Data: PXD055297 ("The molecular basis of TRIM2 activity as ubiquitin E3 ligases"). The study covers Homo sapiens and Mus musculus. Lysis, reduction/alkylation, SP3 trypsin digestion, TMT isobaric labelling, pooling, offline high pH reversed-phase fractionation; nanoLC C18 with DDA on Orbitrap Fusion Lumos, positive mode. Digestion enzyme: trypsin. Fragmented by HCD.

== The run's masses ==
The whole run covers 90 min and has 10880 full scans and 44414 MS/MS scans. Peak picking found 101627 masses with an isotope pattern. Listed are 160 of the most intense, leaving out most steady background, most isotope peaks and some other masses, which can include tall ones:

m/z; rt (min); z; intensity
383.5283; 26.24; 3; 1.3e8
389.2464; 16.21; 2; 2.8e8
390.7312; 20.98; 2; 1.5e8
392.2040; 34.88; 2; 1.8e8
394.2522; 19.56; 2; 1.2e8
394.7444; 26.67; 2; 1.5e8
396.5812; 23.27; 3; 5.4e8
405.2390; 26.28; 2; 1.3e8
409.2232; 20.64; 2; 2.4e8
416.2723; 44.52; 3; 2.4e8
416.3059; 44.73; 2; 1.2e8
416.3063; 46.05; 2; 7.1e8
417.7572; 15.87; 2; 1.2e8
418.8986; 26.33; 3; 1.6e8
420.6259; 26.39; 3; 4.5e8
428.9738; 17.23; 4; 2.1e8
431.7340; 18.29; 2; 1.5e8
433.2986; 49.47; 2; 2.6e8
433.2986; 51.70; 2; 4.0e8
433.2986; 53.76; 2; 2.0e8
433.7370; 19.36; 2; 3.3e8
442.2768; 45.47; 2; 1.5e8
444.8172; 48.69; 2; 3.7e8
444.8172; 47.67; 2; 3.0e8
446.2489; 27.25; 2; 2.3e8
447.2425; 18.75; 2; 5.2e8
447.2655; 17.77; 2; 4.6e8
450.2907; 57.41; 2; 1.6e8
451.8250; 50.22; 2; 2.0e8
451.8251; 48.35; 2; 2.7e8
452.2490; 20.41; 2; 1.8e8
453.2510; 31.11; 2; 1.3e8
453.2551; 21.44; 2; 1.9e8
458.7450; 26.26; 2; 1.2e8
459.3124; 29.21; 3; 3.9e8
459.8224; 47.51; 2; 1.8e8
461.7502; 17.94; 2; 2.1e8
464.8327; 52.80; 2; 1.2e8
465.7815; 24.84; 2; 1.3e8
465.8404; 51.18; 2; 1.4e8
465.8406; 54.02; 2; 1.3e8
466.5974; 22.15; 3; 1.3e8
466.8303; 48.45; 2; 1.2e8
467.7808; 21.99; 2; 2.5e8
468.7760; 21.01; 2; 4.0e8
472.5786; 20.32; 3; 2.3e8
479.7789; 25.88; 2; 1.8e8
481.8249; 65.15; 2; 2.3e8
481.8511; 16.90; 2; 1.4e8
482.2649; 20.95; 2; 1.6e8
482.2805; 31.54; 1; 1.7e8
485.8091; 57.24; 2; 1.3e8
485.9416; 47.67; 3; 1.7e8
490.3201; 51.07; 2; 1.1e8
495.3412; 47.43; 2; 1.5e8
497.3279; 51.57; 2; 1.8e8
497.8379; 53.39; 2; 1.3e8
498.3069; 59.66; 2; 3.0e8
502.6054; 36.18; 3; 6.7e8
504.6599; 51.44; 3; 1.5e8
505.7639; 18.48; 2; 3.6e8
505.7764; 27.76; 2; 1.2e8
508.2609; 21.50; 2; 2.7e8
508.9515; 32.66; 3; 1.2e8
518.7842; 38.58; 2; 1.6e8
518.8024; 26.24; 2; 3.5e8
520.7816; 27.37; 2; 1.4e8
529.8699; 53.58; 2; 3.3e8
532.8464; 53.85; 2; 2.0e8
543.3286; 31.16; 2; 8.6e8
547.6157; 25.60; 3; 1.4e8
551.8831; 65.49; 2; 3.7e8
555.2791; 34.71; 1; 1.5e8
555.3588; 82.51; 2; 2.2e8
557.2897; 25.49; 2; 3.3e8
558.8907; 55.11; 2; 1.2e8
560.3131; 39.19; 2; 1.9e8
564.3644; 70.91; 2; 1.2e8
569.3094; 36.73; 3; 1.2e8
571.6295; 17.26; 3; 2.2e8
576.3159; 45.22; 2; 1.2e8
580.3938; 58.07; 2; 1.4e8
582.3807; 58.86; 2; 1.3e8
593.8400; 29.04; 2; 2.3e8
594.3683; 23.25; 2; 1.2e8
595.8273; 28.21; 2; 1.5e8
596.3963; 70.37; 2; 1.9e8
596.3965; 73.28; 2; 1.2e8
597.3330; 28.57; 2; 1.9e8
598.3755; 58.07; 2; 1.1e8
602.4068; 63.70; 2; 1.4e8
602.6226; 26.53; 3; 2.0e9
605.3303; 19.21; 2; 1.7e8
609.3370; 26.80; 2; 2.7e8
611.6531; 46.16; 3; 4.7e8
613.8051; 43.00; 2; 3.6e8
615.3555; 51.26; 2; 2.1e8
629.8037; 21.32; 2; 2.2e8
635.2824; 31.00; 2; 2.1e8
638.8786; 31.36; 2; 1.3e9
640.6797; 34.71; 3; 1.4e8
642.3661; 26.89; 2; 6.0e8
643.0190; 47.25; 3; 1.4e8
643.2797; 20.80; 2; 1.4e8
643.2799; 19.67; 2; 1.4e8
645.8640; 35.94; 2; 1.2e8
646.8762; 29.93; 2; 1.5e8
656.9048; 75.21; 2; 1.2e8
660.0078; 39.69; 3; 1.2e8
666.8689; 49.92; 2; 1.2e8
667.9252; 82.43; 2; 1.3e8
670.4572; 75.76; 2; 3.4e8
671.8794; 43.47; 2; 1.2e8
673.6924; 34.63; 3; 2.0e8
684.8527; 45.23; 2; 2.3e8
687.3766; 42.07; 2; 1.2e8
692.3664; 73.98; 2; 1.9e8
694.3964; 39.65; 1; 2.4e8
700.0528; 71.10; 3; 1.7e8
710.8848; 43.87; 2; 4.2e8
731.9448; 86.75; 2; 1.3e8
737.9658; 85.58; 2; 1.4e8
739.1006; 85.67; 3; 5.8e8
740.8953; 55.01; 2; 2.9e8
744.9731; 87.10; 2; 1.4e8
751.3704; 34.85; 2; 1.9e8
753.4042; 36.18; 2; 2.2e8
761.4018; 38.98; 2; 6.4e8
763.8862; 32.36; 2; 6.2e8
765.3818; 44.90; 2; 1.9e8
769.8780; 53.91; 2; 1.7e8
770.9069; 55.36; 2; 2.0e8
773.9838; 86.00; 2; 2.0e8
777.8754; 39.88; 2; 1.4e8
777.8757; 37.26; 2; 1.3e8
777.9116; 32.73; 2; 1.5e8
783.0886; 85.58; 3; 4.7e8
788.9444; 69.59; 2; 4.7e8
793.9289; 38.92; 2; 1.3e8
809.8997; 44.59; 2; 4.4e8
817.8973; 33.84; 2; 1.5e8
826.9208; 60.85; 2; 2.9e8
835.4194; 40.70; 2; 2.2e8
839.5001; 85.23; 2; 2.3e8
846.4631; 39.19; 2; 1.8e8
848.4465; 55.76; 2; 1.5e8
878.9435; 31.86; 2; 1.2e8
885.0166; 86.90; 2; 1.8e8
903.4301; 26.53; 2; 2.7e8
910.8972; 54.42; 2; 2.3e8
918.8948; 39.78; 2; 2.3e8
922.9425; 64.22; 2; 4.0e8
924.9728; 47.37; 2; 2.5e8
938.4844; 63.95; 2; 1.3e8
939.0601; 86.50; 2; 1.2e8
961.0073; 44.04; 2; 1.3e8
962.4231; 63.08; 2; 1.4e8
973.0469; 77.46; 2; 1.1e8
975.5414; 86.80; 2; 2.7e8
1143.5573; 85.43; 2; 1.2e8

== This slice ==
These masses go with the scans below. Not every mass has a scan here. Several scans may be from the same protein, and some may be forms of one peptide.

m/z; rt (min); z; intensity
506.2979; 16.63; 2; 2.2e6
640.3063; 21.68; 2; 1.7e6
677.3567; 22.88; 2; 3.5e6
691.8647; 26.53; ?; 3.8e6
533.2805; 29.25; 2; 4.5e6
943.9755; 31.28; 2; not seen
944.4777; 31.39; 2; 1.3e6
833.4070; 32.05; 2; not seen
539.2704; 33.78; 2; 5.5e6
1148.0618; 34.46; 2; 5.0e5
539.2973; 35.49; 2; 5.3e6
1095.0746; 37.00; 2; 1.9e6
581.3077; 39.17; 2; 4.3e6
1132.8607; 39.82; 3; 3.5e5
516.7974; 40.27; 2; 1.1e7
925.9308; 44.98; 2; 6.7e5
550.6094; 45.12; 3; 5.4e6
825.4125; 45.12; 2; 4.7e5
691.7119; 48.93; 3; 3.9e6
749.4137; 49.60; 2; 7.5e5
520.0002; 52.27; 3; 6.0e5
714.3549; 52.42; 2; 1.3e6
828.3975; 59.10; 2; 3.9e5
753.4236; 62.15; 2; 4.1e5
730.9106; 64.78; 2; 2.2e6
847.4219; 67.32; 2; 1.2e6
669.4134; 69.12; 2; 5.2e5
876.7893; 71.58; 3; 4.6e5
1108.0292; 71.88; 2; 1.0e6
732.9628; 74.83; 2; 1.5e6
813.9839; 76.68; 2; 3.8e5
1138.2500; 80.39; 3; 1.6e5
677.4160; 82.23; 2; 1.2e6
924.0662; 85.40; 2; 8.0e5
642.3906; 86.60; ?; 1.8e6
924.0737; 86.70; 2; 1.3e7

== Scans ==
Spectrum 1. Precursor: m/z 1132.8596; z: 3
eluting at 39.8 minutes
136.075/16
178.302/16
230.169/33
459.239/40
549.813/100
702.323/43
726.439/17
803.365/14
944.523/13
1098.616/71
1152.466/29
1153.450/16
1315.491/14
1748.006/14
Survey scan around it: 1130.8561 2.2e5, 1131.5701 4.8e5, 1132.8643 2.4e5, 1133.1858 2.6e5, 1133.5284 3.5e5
Putative IDs: unassigned

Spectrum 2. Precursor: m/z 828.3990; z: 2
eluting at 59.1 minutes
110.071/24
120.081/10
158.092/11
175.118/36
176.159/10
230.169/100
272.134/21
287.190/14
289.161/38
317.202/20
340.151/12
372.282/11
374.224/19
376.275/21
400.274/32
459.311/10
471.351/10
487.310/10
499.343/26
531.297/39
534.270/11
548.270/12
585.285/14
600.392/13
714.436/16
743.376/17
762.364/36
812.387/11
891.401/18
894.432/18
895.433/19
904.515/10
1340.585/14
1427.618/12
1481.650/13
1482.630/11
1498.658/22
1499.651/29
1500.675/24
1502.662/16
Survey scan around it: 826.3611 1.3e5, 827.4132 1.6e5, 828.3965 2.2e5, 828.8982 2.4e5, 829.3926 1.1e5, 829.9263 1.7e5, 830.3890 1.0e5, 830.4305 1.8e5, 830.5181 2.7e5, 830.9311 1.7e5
Putative IDs:
- [TMT6plex]-SGLC[Carbamidomethyl]DEFSLENR, probability 0.99
Annotation: 175.118: y1+; 289.161: y2+; 531.297: y4+; 894.432: y7+; 317.202: b1+; 374.224: b2+; 487.310: b3+; 762.364: b5+; 891.401: b6+; 1481.650: b11+; 158.092: y1-NH3+; 272.134: y2-NH3+; 459.311: a3+; 120.081: Imm-F; 230.169: tag ion; 895.433: y7+ M+1

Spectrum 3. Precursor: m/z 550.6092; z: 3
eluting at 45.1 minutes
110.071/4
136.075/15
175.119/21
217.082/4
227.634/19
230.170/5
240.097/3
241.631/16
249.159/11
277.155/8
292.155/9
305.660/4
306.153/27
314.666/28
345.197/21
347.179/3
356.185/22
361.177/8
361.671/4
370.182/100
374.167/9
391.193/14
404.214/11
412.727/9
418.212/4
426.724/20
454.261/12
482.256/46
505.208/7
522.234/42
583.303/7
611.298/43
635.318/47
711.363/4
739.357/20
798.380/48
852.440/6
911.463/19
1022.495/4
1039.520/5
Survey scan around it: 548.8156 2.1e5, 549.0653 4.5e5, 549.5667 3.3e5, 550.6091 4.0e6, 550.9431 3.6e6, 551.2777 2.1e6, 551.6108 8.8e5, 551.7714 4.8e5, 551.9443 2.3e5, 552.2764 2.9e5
Putative IDs:
- [TMT6plex]-DHEQLYIMSER, probability 0.99
Annotation: 175.119: y1+; 391.193: y3+; 522.234: y4+; 635.318: y5+; 798.380: y6+; 911.463: y7+; 1039.520: y8+; 347.179: y8+++; 345.197: b1+; 482.256: b2+; 241.631: b2++; 611.298: b3+; 306.153: b3++; 739.357: b4+; 370.182: b4++; 852.440: b5+; 426.724: b5++; 374.167: y3-NH3+; 505.208: y4-NH3+; 1022.495: y8-NH3+; 361.177: b4-H2O++; 361.671: b4-NH3++; 418.212: b5-NH3++; 454.261: a2+; 583.303: a3+; 711.363: a4+; 217.082: int. SE; 249.159: int. LY-CO; 277.155: int. LY; 110.071: Imm-H; 136.075: Imm-Y; 230.170: tag ion

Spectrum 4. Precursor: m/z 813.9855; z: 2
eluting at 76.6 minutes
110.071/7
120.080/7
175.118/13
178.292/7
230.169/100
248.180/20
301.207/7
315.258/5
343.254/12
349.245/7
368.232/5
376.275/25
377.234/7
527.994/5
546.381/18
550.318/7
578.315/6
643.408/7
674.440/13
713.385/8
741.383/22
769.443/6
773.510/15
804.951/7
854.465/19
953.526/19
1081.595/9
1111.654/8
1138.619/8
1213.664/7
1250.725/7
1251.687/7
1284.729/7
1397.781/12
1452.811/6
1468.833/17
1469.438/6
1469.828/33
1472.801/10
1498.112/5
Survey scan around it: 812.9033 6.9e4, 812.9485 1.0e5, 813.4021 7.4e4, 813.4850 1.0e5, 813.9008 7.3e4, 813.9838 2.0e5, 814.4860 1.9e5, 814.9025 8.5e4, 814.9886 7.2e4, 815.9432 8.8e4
Putative IDs:
- [TMT6plex]-FGGSYIVQGLK[TMT6plex], probability 0.99
Annotation: 376.275: y1+; 546.381: y3+; 674.440: y4+; 773.510: y5+; 1250.725: y10+; 377.234: b1+; 578.315: b4+; 741.383: b5+; 854.465: b6+; 953.526: b7+; 1081.595: b8+; 1138.619: b9+; 1251.687: b10+; 349.245: a1+; 550.318: a4+; 713.385: a5+; 120.080: Imm-F; 230.169: tag ion

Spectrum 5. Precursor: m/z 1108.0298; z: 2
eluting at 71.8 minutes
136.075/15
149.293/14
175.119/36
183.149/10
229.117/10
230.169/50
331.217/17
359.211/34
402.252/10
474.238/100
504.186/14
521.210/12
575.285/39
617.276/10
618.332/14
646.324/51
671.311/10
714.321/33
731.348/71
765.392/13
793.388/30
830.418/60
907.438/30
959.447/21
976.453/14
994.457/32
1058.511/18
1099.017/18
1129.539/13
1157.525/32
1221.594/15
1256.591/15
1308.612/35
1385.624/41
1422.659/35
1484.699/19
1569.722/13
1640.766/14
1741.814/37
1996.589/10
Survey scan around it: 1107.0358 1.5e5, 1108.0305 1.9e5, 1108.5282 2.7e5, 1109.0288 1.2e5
Putative IDs:
- [TMT6plex]-EDTAFNSYVEVPIGC[Carbamidomethyl]ER, probability 0.99
Annotation: 175.119: y1+; 521.210: y4+; 731.348: y6+; 830.418: y7+; 959.447: y8+; 1058.511: y9+; 1221.594: y10+; 1308.612: y11+; 1422.659: y12+; 1569.722: y13+; 1640.766: y14+; 1741.814: y15+; 359.211: b1+; 474.238: b2+; 575.285: b3+; 646.324: b4+; 793.388: b5+; 907.438: b6+; 994.457: b7+; 1157.525: b8+; 1256.591: b9+; 1385.624: b10+; 1484.699: b11+; 504.186: y4-NH3+; 617.276: y5-NH3+; 714.321: y6-NH3+; 976.453: b7-H2O+; 331.217: a1+; 765.392: a5+; 1099.017: precursor-H2O++; 229.117: int. VE; 136.075: Imm-Y; 230.169: tag ion

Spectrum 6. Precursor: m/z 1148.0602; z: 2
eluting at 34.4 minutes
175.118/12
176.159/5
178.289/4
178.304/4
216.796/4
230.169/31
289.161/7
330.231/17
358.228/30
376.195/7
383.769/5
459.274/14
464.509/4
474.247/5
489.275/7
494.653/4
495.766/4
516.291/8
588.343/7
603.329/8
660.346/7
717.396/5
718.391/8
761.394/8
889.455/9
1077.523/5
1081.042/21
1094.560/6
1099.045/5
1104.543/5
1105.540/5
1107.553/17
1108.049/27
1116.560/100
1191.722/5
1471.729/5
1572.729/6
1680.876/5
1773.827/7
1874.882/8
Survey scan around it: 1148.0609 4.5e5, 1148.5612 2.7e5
Putative IDs: no reliable match

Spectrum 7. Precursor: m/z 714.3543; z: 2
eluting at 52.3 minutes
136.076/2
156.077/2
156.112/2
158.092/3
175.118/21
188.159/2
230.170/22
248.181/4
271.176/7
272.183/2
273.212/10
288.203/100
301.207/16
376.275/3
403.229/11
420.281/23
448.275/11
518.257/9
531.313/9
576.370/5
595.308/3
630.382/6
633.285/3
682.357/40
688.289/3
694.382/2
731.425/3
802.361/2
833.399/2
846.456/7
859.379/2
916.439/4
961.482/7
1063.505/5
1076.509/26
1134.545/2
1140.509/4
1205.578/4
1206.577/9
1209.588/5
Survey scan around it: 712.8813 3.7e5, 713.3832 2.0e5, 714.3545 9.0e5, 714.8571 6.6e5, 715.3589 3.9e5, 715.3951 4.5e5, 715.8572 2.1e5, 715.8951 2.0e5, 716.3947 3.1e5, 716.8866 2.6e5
Putative IDs:
- [TMT6plex]-AFM[Oxidation]VTDDDIR, probability 0.99
Annotation: 175.118: y1+; 288.203: y2+; 403.229: y3+; 518.257: y4+; 633.285: y5+; 833.399: y7+; 301.207: b1+; 448.275: b2+; 595.308: b3+; 694.382: b4+; 1140.509: b8+; 158.092: y1-NH3+; 271.176: y2-NH3+; 916.439: y8-CH4SO+; 1063.505: y9-CH4SO+; 531.313: b3-CH4SO+; 630.382: b4-CH4SO+; 731.425: b5-CH4SO+; 846.456: b6-CH4SO+; 961.482: b7-CH4SO+; 1076.509: b8-CH4SO+; 273.212: a1+; 420.281: a2+; 682.357: precursor-CH4SO++; 230.170: tag ion

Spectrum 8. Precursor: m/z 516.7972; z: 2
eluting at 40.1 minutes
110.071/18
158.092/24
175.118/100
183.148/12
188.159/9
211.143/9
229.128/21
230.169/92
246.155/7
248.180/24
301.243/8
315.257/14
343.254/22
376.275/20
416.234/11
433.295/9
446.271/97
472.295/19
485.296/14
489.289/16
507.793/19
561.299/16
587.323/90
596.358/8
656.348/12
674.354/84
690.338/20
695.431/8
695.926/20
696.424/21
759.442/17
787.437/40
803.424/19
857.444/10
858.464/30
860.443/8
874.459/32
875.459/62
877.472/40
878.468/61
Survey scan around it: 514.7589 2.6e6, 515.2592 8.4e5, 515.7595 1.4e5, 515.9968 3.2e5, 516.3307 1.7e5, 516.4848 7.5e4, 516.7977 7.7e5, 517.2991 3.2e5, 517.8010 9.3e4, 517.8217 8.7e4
Putative IDs:
- [TMT6plex]-LEDLSAR, probability 0.55
Annotation: 175.118: y1+; 246.155: y2+; 446.271: y4+; 561.299: y5+; 690.338: y6+; 343.254: b1+; 472.295: b2+; 587.323: b3+; 787.437: b5+; 858.464: b6+; 158.092: y1-NH3+; 229.128: y2-NH3+; 315.257: a1+; 759.442: a5+; 507.793: precursor-H2O++; 230.169: tag ion

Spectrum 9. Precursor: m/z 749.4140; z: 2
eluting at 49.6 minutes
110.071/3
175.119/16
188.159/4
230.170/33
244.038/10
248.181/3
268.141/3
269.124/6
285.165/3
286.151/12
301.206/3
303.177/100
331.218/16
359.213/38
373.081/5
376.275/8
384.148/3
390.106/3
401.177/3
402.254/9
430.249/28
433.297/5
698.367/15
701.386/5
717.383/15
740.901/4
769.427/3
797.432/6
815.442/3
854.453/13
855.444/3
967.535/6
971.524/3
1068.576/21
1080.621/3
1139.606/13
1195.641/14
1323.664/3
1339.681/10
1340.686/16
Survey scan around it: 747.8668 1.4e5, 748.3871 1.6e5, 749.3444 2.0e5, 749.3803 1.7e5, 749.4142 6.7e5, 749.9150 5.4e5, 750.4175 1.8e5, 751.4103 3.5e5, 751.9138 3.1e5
Putative IDs:
- [TMT6plex]-EAPGNVGLLDQR, probability 0.99
Annotation: 175.119: y1+; 303.177: y2+; 701.386: y6+; 971.524: y9+; 1068.576: y10+; 1139.606: y11+; 359.213: b1+; 430.249: b2+; 698.367: b5+; 797.432: b6+; 854.453: b7+; 967.535: b8+; 1080.621: b9+; 1195.641: b10+; 285.165: y2-H2O+; 286.151: y2-NH3+; 401.177: y3-NH3+; 331.218: a1+; 402.254: a2+; 740.901: precursor-NH3++; 269.124: int. PGN; 230.170: tag ion

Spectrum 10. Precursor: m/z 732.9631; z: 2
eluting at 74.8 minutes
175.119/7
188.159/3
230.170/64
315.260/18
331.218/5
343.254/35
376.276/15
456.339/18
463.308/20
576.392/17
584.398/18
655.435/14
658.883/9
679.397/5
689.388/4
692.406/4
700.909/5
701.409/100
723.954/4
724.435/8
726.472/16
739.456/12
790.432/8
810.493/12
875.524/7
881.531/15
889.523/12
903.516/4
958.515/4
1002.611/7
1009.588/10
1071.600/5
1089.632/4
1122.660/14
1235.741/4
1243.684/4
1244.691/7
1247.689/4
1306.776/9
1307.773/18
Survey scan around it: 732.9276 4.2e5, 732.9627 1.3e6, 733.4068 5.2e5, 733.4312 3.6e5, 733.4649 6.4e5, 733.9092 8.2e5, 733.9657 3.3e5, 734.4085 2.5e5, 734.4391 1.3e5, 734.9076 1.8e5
Putative IDs:
- [TMT6plex]-LLQAAYLSK[TMT6plex], probability 0.99
Annotation: 376.276: y1+; 463.308: y2+; 576.392: y3+; 739.456: y4+; 810.493: y5+; 881.531: y6+; 1009.588: y7+; 343.254: b1+; 456.339: b2+; 584.398: b3+; 655.435: b4+; 726.472: b5+; 1002.611: b7+; 315.260: a1+; 723.954: precursor-H2O++; 230.170: tag ion

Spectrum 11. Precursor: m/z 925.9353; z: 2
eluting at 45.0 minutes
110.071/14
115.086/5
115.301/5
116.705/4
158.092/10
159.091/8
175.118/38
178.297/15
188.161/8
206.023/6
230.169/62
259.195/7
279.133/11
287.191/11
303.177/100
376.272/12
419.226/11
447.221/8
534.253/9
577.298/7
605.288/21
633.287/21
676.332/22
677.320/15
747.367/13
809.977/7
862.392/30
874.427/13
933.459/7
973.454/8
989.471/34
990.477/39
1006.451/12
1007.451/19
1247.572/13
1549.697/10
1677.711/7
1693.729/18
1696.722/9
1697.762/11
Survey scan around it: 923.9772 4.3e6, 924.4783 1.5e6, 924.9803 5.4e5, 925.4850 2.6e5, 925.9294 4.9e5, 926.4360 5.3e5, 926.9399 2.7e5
Putative IDs:
- [TMT6plex]-GC[Carbamidomethyl]SAAADGSLQWDGAR, probability 0.99
Annotation: 175.118: y1+; 303.177: y3+; 989.471: y9+; 287.191: b1+; 447.221: b2+; 534.253: b3+; 605.288: b4+; 676.332: b5+; 747.367: b6+; 862.392: b7+; 1006.451: b9+; 1247.572: b11+; 158.092: y1-NH3+; 259.195: a1+; 419.226: a2+; 577.298: a4+; 159.091: Imm-W; 230.169: tag ion; 990.477: y9+ M+1

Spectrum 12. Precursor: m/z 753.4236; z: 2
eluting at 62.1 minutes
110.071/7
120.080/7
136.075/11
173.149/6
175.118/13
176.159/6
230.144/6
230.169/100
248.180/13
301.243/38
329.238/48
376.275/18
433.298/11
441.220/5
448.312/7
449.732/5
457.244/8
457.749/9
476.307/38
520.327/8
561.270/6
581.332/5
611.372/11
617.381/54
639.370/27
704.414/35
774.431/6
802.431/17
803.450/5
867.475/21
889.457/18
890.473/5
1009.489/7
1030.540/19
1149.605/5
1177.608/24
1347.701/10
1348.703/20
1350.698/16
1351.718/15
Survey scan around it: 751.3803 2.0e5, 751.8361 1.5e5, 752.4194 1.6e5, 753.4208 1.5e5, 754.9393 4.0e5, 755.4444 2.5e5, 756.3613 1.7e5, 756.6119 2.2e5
Putative IDs:
- [TMT6plex]-VFYYSPSGK[TMT6plex], probability 0.99
Annotation: 376.275: y1+; 433.298: y2+; 520.327: y3+; 617.381: y4+; 704.414: y5+; 867.475: y6+; 1030.540: y7+; 1177.608: y8+; 329.238: b1+; 476.307: b2+; 639.370: b3+; 802.431: b4+; 889.457: b5+; 301.243: a1+; 448.312: a2+; 611.372: a3+; 120.080: Imm-F; 136.075: Imm-Y; 230.169: tag ion

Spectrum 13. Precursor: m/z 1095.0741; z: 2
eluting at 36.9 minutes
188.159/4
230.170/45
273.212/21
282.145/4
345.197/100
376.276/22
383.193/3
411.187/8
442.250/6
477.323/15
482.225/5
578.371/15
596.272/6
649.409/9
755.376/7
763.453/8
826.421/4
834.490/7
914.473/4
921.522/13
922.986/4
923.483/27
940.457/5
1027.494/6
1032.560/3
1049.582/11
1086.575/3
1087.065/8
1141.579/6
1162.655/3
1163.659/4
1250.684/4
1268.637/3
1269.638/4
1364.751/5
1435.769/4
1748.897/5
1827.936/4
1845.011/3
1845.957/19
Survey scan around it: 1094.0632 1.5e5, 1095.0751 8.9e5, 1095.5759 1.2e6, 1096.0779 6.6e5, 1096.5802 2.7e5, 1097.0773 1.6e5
Putative IDs:
- [TMT6plex]-DPPSEANSIQSANATTK[TMT6plex], probability 0.99
Annotation: 376.276: y1+; 477.323: y2+; 578.371: y3+; 649.409: y4+; 763.453: y5+; 834.490: y6+; 921.522: y7+; 1049.582: y8+; 1162.655: y9+; 922.986: y16++; 345.197: b1+; 442.250: b2+; 755.376: b5+; 826.421: b6+; 940.457: b7+; 1027.494: b8+; 1268.637: b10+; 1032.560: y8-NH3+; 1827.936: y16-NH3+; 914.473: y16-NH3++; 1086.575: precursor-NH3++; 282.145: int. PPS; 411.187: int. PPSE; 482.225: int. PPSEA; 596.272: int. PPSEAN; 230.170: tag ion; 1163.659: y9+ M+1; 1269.638: b10+ M+1

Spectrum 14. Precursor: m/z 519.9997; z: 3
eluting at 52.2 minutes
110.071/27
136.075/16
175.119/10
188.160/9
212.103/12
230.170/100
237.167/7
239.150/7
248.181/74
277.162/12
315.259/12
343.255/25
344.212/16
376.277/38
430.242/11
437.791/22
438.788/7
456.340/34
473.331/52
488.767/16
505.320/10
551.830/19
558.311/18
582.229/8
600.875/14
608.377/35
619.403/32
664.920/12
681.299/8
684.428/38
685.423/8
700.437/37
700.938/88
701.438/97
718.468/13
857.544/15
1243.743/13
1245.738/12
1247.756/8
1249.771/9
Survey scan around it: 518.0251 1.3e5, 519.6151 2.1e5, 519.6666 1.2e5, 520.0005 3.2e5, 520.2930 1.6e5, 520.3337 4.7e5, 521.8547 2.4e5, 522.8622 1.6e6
Putative IDs:
- [TMT6plex]-LIYVRPNPK[TMT6plex], probability 0.99
Annotation: 376.277: y1+; 473.331: y2+; 237.167: y2++; 684.428: y4+; 551.830: y7++; 608.377: y8++; 343.255: b1+; 456.340: b2+; 619.403: b3+; 718.468: b4+; 437.791: b5++; 857.544: b5-NH3+; 315.259: a1+; 136.075: Imm-Y; 230.170: tag ion

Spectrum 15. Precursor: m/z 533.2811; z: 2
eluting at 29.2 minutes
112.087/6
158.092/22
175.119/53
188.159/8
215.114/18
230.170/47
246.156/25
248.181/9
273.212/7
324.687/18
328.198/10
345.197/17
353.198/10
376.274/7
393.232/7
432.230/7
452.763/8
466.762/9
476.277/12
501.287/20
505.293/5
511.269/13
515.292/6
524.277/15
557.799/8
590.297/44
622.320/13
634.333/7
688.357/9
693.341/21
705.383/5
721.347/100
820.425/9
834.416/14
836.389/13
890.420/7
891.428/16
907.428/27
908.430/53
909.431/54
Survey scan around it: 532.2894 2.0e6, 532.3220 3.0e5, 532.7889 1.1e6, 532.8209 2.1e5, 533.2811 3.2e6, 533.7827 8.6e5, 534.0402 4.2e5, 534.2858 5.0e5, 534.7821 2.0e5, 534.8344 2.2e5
Putative IDs:
- [TMT6plex]-DSTGMLGR, probability 0.95
Annotation: 175.119: y1+; 634.333: y6+; 345.197: b1+; 432.230: b2+; 590.297: b4+; 721.347: b5+; 834.416: b6+; 158.092: y1-NH3+; 215.114: y2-NH3+; 328.198: y3-NH3+; 693.341: a5+; 524.277: precursor-H2O++; 112.087: Imm-R-NH3; 230.170: tag ion

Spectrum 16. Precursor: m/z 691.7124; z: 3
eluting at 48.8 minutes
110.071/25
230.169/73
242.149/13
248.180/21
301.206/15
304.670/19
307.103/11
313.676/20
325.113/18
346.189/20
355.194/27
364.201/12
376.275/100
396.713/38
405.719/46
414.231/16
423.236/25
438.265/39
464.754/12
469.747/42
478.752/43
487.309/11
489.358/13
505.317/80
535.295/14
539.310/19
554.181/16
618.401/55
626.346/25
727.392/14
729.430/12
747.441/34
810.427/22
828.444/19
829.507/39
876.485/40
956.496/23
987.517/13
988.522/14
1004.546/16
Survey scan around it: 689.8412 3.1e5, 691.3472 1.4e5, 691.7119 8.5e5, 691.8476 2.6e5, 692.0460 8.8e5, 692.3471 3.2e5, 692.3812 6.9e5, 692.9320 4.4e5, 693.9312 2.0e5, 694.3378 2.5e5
Putative IDs:
- [TMT6plex]-AHTSTTQLQEELEK[TMT6plex], probability 0.99
Annotation: 376.275: y1+; 505.317: y2+; 618.401: y3+; 747.441: y4+; 876.485: y5+; 1004.546: y6+; 301.206: b1+; 438.265: b2+; 539.310: b3+; 626.346: b4+; 313.676: b4++; 727.392: b5+; 364.201: b5++; 828.444: b6+; 956.496: b7+; 478.752: b7++; 535.295: b8++; 487.309: y2-H2O+; 729.430: y4-H2O+; 987.517: y6-NH3+; 304.670: b4-H2O++; 355.194: b5-H2O++; 810.427: b6-H2O+; 405.719: b6-H2O++; 469.747: b7-H2O++; 242.149: int. QL; 110.071: Imm-H; 230.169: tag ion; 988.522: y6-NH3+ M+1

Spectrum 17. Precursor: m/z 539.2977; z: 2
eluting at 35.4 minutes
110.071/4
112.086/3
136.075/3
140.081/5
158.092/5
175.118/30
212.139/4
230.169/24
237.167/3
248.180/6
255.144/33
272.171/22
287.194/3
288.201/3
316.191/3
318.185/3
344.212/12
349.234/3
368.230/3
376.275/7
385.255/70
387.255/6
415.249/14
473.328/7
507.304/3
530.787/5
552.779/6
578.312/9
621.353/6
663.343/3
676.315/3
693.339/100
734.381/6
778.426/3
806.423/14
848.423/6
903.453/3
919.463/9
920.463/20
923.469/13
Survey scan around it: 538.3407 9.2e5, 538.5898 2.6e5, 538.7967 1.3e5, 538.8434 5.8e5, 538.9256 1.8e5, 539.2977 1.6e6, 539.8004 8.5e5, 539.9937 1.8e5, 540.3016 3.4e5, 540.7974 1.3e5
Putative IDs:
- [TMT6plex]-NAYDIPR, probability 0.90
- [TMT6plex]-NAYDLPR, probability 0.10
Annotation for the first candidate: 175.118: y1+; 272.171: y2+; 385.255: y3+; 663.343: y5+; 734.381: y6+; 344.212: b1+; 415.249: b2+; 578.312: b3+; 693.339: b4+; 806.423: b5+; 158.092: y1-NH3+; 255.144: y2-NH3+; 368.230: y3-NH3+; 676.315: b4-NH3+; 387.255: a2+; 778.426: a5+; 530.787: precursor-NH3++; 112.086: Imm-R-NH3; 136.075: Imm-Y; 230.169: tag ion

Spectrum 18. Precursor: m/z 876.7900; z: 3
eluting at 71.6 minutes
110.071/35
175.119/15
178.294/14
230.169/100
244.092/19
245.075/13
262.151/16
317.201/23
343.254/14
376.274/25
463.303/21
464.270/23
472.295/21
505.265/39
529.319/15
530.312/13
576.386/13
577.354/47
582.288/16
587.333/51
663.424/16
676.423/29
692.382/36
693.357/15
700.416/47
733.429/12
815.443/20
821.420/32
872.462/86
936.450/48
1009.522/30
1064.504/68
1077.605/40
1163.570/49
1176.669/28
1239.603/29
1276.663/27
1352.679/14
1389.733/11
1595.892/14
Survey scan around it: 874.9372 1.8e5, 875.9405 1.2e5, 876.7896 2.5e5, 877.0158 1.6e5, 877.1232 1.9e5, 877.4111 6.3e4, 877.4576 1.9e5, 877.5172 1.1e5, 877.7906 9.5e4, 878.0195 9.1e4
Putative IDs:
- [TMT6plex]-IEGYEDQVLITEHGDLGN[Ammonia-loss]GK[TMT6plex], probability 0.70
Annotation: 376.274: y1+; 530.312: y3+; 587.333: y4+; 700.416: y5+; 815.443: y6+; 872.462: y7+; 1009.522: y8+; 505.265: y8++; 1239.603: y10+; 1352.679: y11+; 343.254: b1+; 472.295: b2+; 529.319: b3+; 692.382: b4+; 821.420: b5+; 936.450: b6+; 1064.504: b7+; 1163.570: b8+; 1276.663: b9+; 1389.733: b10+; 244.092: int. DQ; 245.075: int. ED; 110.071: Imm-H; 230.169: tag ion

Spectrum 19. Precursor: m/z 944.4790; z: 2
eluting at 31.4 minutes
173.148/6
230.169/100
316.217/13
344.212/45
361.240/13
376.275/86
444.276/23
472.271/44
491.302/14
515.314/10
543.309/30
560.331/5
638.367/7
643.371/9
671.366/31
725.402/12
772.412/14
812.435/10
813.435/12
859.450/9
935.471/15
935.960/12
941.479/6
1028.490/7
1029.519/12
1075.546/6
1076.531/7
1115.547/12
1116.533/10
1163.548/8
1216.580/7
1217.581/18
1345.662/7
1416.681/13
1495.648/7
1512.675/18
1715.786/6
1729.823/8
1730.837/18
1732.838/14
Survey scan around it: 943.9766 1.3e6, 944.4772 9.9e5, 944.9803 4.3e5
Putative IDs:
- [TMT6plex]-NQAQTSSESSFDK[TMT6plex] as its M+1 isotope, probability 0.99
Annotation: 376.275: y1+; 491.302: y2+; 638.367: y3+; 725.402: y4+; 812.435: y5+; 941.479: y6+; 1115.547: y8+; 1216.580: y9+; 344.212: b1+; 472.271: b2+; 543.309: b3+; 671.366: b4+; 772.412: b5+; 859.450: b6+; 316.217: a1+; 444.276: a2+; 515.314: a3+; 643.371: a4+; 935.471: precursor-NH3++; 230.169: tag ion; 813.435: y5+ M+1; 1217.581: y9+ M+1

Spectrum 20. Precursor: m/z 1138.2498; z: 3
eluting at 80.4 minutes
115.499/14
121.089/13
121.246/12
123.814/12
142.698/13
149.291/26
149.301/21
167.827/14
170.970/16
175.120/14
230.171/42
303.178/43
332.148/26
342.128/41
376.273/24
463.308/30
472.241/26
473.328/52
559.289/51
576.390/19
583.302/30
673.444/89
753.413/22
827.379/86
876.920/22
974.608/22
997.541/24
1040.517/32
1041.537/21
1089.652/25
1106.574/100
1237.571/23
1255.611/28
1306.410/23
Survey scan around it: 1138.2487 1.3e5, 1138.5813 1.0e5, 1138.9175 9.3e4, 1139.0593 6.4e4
Putative IDs:
- [TMT6plex]-THDGLSEASQGPEDVVIEETDLSTPLSK[TMT6plex], probability 0.90
Annotation: 376.273: y1+; 463.308: y2+; 576.390: y3+; 673.444: y4+; 974.608: y7+; 583.302: b3+; 753.413: b5+; 1040.517: b8+; 1255.611: b10+; 827.379: b14++; 876.920: b15++; 342.128: int. PED; 230.171: tag ion

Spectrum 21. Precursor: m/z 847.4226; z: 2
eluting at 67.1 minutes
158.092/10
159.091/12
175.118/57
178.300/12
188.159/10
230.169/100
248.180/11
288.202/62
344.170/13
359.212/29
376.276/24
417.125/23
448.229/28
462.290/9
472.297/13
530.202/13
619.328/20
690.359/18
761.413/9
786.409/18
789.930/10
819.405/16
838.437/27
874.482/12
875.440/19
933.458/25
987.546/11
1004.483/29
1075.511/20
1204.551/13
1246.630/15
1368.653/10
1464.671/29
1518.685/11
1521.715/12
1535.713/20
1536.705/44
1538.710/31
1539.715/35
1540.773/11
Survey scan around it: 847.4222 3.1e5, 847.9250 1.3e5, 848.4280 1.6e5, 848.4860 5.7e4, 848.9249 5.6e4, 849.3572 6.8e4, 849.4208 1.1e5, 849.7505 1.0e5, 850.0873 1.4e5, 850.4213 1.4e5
Putative IDs:
- [TMT6plex]-PYEAENAIESWR, probability 0.99
Annotation: 175.118: y1+; 448.229: y3+; 875.440: y7+; 1075.511: y9+; 1204.551: y10+; 619.328: b3+; 690.359: b4+; 819.405: b5+; 933.458: b6+; 1004.483: b7+; 158.092: y1-NH3+; 344.170: y2-NH3+; 462.290: a2+; 159.091: Imm-W; 230.169: tag ion

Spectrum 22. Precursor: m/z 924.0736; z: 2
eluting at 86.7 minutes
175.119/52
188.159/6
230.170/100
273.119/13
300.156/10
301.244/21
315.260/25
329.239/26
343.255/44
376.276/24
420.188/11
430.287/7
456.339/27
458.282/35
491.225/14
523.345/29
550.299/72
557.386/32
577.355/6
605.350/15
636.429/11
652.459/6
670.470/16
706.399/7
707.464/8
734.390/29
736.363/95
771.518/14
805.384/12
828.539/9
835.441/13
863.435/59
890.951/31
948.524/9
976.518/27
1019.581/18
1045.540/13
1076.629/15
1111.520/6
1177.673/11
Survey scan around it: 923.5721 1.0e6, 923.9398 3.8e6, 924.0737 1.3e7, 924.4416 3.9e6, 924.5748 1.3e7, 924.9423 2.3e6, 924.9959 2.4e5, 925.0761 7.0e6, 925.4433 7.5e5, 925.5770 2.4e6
Putative IDs:
- [TMT6plex]-IITLTGPTNAIFK[TMT6plex], probability 0.99
Annotation: 376.276: y1+; 523.345: y2+; 636.429: y3+; 707.464: y4+; 1076.629: y8+; 1177.673: y9+; 343.255: b1+; 456.339: b2+; 557.386: b3+; 670.470: b4+; 771.518: b5+; 828.539: b6+; 652.459: b4-H2O+; 315.260: a1+; 230.170: tag ion

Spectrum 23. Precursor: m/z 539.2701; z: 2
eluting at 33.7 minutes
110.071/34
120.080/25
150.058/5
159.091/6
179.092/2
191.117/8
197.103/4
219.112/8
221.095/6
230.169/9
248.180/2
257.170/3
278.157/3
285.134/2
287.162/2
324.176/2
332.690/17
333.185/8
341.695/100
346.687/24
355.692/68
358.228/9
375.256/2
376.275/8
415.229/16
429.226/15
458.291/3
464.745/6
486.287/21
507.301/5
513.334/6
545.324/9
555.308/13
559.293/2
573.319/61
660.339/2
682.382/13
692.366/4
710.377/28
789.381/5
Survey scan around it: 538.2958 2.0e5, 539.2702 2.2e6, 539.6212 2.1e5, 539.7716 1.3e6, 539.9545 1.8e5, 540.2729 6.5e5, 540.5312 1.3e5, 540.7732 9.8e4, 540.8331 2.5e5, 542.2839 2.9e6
Putative IDs:
- [TMT6plex]-QQSHFAM, probability 0.98
Annotation: 150.058: y1+; 221.095: y2+; 358.228: b1+; 486.287: b2+; 573.319: b3+; 710.377: b4+; 355.692: b4++; 429.226: b5++; 464.745: b6++; 555.308: b3-H2O+; 692.366: b4-H2O+; 346.687: b4-H2O++; 458.291: a2+; 545.324: a3+; 682.382: a4+; 191.117: int. FA-CO; 219.112: int. FA; 285.134: int. HF; 110.071: Imm-H; 120.080: Imm-F; 230.169: tag ion

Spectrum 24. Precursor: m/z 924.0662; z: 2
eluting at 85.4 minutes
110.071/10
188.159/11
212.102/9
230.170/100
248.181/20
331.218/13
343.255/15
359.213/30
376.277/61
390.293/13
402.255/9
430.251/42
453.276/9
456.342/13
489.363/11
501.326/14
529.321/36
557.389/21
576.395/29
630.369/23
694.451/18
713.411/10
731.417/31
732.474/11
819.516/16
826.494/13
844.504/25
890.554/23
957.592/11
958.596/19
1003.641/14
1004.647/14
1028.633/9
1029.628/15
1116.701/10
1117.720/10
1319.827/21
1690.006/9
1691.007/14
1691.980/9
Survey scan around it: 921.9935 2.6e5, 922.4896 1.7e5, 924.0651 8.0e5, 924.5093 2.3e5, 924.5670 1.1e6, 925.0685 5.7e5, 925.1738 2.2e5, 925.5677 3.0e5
Putative IDs:
- [TMT6plex]-EAVTTLIASGVSIK[TMT6plex], probability 0.99
Annotation: 376.277: y1+; 489.363: y2+; 576.395: y3+; 819.516: y6+; 890.554: y7+; 1003.641: y8+; 359.213: b1+; 430.251: b2+; 529.321: b3+; 630.369: b4+; 731.417: b5+; 844.504: b6+; 957.592: b7+; 1028.633: b8+; 713.411: b5-H2O+; 826.494: b6-H2O+; 331.218: a1+; 402.255: a2+; 501.326: a3+; 230.170: tag ion; 1004.647: y8+ M+1

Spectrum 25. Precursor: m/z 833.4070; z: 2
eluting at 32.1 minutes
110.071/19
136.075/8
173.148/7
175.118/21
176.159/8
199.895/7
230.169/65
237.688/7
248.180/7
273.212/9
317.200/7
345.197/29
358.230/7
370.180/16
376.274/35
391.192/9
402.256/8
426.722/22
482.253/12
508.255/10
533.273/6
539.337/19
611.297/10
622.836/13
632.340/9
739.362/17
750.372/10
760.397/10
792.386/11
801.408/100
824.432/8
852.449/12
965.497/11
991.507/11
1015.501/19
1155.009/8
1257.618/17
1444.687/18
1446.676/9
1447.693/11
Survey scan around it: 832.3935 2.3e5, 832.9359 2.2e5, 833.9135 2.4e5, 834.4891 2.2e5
Compared with scan 3, this peptide measures about 15.99 Da heavier. The peaks in common include that scan's b1+, b2+, b3+, b4+, b5+, b5++, y1+ and y3+.
Putative IDs:
- [TMT6plex]-DHEQLYIM[Oxidation]SER, probability 0.99
Annotation: 175.118: y1+; 391.192: y3+; 345.197: b1+; 482.253: b2+; 611.297: b3+; 739.362: b4+; 852.449: b5+; 426.722: b5++; 1015.501: b6+; 508.255: b6++; 750.372: y6-CH4SO+; 1257.618: b8-H2O+; 317.200: a1+; 801.408: precursor-CH4SO++; 110.071: Imm-H; 136.075: Imm-Y; 230.169: tag ion

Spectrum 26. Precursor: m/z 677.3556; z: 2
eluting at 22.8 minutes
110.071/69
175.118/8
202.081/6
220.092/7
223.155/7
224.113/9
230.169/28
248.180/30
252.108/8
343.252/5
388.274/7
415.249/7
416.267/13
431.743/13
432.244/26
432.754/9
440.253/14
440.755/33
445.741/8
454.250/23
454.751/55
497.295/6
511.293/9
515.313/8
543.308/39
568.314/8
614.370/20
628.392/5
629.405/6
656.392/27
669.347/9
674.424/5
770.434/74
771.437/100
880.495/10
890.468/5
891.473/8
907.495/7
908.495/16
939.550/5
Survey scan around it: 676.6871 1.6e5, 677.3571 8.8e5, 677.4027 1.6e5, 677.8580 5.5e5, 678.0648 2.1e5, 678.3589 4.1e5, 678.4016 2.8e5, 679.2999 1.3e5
Putative IDs:
- [TMT6plex]-ANQINHINSN, probability 0.98
Annotation: 220.092: y2+; 415.249: b2+; 543.308: b3+; 656.392: b4+; 770.434: b5+; 907.495: b6+; 454.250: b6++; 202.081: y2-H2O+; 890.468: b6-NH3+; 445.741: b6-NH3++; 515.313: a3+; 110.071: Imm-H; 230.169: tag ion

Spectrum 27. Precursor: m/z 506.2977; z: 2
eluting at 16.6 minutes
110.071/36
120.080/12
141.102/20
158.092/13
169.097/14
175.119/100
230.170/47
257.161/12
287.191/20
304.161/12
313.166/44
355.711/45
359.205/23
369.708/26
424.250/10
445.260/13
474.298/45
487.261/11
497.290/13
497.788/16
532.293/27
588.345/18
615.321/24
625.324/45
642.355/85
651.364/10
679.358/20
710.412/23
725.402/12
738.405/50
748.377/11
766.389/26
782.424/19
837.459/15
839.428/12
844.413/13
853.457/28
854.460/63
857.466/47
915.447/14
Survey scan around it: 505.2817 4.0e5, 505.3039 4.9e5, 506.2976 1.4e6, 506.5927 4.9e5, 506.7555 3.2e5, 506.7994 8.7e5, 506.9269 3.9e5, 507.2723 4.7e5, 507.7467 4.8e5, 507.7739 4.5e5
Putative IDs:
- [TMT6plex]-GHGSGLVR, probability 0.98
Annotation: 175.119: y1+; 588.345: y6+; 725.402: y7+; 287.191: b1+; 424.250: b2+; 625.324: b5+; 313.166: b5++; 738.405: b6+; 369.708: b6++; 158.092: y1-NH3+; 257.161: y2-NH3+; 304.161: b5-H2O++; 710.412: a6+; 497.290: precursor-H2O++; 497.788: precursor-NH3++; 110.071: Imm-H; 230.170: tag ion

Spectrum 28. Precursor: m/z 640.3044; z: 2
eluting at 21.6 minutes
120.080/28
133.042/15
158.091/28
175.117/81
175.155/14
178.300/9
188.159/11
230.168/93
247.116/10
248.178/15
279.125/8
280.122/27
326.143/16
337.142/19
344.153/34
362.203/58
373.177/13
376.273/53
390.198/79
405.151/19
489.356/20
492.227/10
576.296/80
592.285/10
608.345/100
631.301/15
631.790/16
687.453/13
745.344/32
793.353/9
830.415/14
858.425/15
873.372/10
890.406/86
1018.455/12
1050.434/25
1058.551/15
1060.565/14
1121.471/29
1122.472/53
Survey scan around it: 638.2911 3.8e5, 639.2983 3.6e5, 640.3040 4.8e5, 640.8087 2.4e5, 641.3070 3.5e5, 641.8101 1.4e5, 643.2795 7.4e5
Putative IDs:
- [TMT6plex]-C[Carbamidomethyl]PSNGLC[Carbamidomethyl]SR, probability 0.90
Annotation: 175.117: y1+; 592.285: y5+; 793.353: y7+; 890.406: y8+; 390.198: b1+; 745.344: b5+; 858.425: b6+; 1018.455: b7+; 158.091: y1-NH3+; 405.151: y3-NH3+; 873.372: y8-NH3+; 362.203: a1+; 631.301: precursor-H2O++; 631.790: precursor-NH3++; 133.042: Imm-C(cam); 230.168: tag ion

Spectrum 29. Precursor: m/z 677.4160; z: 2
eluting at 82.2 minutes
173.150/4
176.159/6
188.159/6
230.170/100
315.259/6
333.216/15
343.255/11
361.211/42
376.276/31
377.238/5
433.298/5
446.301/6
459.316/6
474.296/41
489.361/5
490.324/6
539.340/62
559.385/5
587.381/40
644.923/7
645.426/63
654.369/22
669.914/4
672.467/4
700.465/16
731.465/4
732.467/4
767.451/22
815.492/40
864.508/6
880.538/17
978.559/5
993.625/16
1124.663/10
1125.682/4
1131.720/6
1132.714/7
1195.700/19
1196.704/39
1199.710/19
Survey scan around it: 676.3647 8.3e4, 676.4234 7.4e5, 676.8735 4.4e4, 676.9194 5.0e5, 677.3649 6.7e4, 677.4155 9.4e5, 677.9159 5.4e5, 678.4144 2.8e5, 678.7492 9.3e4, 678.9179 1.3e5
Putative IDs:
- [TMT6plex]-MLLIDYK[TMT6plex], probability 0.99
Annotation: 376.276: y1+; 539.340: y2+; 654.369: y3+; 767.451: y4+; 880.538: y5+; 993.625: y6+; 361.211: b1+; 474.296: b2+; 587.381: b3+; 700.465: b4+; 815.492: b5+; 978.559: b6+; 333.216: a1+; 446.301: a2+; 559.385: a3+; 672.467: a4+; 230.170: tag ion

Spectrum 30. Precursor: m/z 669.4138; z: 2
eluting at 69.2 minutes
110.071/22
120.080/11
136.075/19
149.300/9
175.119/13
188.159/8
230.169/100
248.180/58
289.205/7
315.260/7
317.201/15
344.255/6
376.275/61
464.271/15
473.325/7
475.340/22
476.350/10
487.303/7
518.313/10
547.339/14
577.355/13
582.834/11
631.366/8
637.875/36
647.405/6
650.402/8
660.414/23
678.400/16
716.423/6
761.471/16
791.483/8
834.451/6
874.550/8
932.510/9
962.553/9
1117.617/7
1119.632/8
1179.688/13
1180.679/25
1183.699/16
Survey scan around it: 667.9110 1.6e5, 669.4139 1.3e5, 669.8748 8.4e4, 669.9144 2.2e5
Putative IDs:
- [TMT6plex]-SFLTLGNK[TMT6plex], probability 0.99
Annotation: 376.275: y1+; 547.339: y3+; 761.471: y5+; 874.550: y6+; 317.201: b1+; 464.271: b2+; 577.355: b3+; 678.400: b4+; 791.483: b5+; 962.553: b7+; 289.205: a1+; 650.402: a4+; 120.080: Imm-F; 230.169: tag ion

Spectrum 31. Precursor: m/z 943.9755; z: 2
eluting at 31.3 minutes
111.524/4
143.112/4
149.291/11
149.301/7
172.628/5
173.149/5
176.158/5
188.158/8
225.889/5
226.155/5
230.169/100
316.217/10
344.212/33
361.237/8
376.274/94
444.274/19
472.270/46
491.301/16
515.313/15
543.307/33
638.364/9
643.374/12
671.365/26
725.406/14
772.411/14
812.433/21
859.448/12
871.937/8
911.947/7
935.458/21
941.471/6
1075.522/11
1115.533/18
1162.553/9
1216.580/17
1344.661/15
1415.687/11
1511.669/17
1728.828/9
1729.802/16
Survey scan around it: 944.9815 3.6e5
Putative IDs:
- [TMT6plex]-NQAQTSSESSFDK[TMT6plex], probability 0.99
Annotation: 376.274: y1+; 491.301: y2+; 638.364: y3+; 725.406: y4+; 812.433: y5+; 941.471: y6+; 1115.533: y8+; 1216.580: y9+; 1344.661: y10+; 1415.687: y11+; 344.212: b1+; 472.270: b2+; 543.307: b3+; 671.365: b4+; 772.411: b5+; 859.448: b6+; 1075.522: b8+; 1162.553: b9+; 1511.669: b12+; 316.217: a1+; 444.274: a2+; 515.313: a3+; 643.374: a4+; 935.458: precursor-NH3++; 230.169: tag ion

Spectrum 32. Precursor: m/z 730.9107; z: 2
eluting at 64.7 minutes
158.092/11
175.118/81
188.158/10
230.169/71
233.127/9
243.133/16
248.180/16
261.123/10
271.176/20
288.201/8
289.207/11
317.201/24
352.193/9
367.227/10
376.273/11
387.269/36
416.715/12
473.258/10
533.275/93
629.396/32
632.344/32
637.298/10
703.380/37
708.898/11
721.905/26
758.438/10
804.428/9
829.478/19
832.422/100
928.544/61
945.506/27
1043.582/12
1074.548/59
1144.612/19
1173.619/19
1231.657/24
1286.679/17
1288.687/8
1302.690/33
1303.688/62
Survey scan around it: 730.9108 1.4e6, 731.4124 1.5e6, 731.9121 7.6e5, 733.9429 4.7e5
Putative IDs:
- [TMT6plex]-STDVAELEVLR, probability 0.99
Annotation: 175.118: y1+; 288.201: y2+; 387.269: y3+; 629.396: y5+; 758.438: y6+; 829.478: y7+; 928.544: y8+; 1144.612: y10+; 317.201: b1+; 533.275: b3+; 632.344: b4+; 703.380: b5+; 832.422: b6+; 945.506: b7+; 1074.548: b8+; 1173.619: b9+; 158.092: y1-NH3+; 271.176: y2-NH3+; 289.207: a1+; 804.428: a6+; 721.905: precursor-H2O++; 243.133: int. EL; 230.169: tag ion

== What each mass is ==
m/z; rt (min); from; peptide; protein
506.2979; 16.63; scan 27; [TMT6plex]-GHGSGLVR; Atf2
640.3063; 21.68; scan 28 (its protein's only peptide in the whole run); [TMT6plex]-C[Carbamidomethyl]PSNGLC[Carbamidomethyl]SR; Tm2d3 (rests on one peptide)
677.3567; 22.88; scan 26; [TMT6plex]-ANQINHINSN; Ints6
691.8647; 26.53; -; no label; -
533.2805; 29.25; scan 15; [TMT6plex]-DSTGMLGR; Rusf1
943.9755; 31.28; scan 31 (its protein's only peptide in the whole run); [TMT6plex]-NQAQTSSESSFDK[TMT6plex]; Atad2 (rests on one peptide)
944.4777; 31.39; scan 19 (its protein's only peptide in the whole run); [TMT6plex]-NQAQTSSESSFDK[TMT6plex] as its M+1 isotope; Atad2 (rests on one peptide)
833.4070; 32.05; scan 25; [TMT6plex]-DHEQLYIM[Oxidation]SER; Plxna4
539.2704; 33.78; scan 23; [TMT6plex]-QQSHFAM; Pcbp1
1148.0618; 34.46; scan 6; no label; -
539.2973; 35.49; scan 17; [TMT6plex]-NAYDIPR; Ints6 (or a close relative)
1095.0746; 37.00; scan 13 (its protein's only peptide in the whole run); [TMT6plex]-DPPSEANSIQSANATTK[TMT6plex]; Rybp (rests on one peptide)
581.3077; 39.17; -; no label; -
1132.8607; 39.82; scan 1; no label; -
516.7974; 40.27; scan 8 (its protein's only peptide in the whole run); [TMT6plex]-LEDLSAR (uncertain); Scoc (or a close relative), if the peptide is right (rests on one peptide)
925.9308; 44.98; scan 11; [TMT6plex]-GC[Carbamidomethyl]SAAADGSLQWDGAR; Rusf1
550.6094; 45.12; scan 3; [TMT6plex]-DHEQLYIMSER; Plxna4
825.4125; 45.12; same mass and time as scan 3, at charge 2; [TMT6plex]-DHEQLYIMSER; Plxna4
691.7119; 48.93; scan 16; [TMT6plex]-AHTSTTQLQEELEK[TMT6plex]; Sec23ip
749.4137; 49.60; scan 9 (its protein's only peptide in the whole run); [TMT6plex]-EAPGNVGLLDQR; Ache (rests on one peptide)
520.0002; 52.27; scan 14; [TMT6plex]-LIYVRPNPK[TMT6plex]; Ints6
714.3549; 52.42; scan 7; [TMT6plex]-AFM[Oxidation]VTDDDIR; Mbd3
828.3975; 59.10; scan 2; [TMT6plex]-SGLC[Carbamidomethyl]DEFSLENR; Atad5
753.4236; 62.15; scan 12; [TMT6plex]-VFYYSPSGK[TMT6plex]; Mbd3
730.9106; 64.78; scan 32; [TMT6plex]-STDVAELEVLR; Timeless
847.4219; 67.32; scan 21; [TMT6plex]-PYEAENAIESWR; Capza2
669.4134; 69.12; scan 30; [TMT6plex]-SFLTLGNK[TMT6plex]; Atad5
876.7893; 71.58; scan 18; [TMT6plex]-IEGYEDQVLITEHGDLGN[Ammonia-loss]GK[TMT6plex] (uncertain); Capza2, if the peptide is right
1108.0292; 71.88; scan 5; [TMT6plex]-EDTAFNSYVEVPIGC[Carbamidomethyl]ER; Plxna4
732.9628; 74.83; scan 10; [TMT6plex]-LLQAAYLSK[TMT6plex]; Plxna4
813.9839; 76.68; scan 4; [TMT6plex]-FGGSYIVQGLK[TMT6plex]; Timeless
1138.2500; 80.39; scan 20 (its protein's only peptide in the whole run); [TMT6plex]-THDGLSEASQGPEDVVIEETDLSTPLSK[TMT6plex]; Amer1 (rests on one peptide)
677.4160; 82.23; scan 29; [TMT6plex]-MLLIDYK[TMT6plex]; Plxna4
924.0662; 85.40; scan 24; [TMT6plex]-EAVTTLIASGVSIK[TMT6plex]; Atp2c1
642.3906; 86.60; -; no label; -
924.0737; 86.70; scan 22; [TMT6plex]-IITLTGPTNAIFK[TMT6plex]; Pcbp1

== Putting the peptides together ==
- Scans 2 and 30: 2 peptides of ATPase family AAA domain-containing protein 5 (Atad5, Q4QY64). These scans cover residues 1668-1679 and 1765-1772 of its 1826 residues.
- Scans 3, 5, 10, 25 and 29: 4 peptides of Plexin-A4 (Plxna4, Q80UG2). These scans cover residues 116-122, 285-301, 308-316 and 489-499 of its 1893 residues.
- Scans 4 and 32: 2 peptides of Protein timeless homolog (Timeless, Q9R1X4). These scans cover residues 247-257 and 278-288 of its 1197 residues.
- Scans 7 and 12: 2 peptides of Methyl-CpG-binding domain protein 3 (Mbd3, Q9Z2D8). These scans cover residues 33-41 and 217-226 of its 285 residues.
- Scans 11 and 15: 2 peptides of RUS family member 1 (Rusf1, Q91W34). These scans cover residues 23-38 and 137-144 of its 466 residues.
- Scans 14, 17 and 26: 3 peptides of Integrator complex subunit 6 (Ints6, Q6PCM2). These scans cover residues 267-275, 542-548 and 874-883 of its 883 residues. 1 of the peptides could also come from a close relative.
- Scans 22 and 23: 2 peptides of Poly(rC)-binding protein 1 (Pcbp1, P60335). These scans cover residues 58-70 and 244-250 of its 356 residues.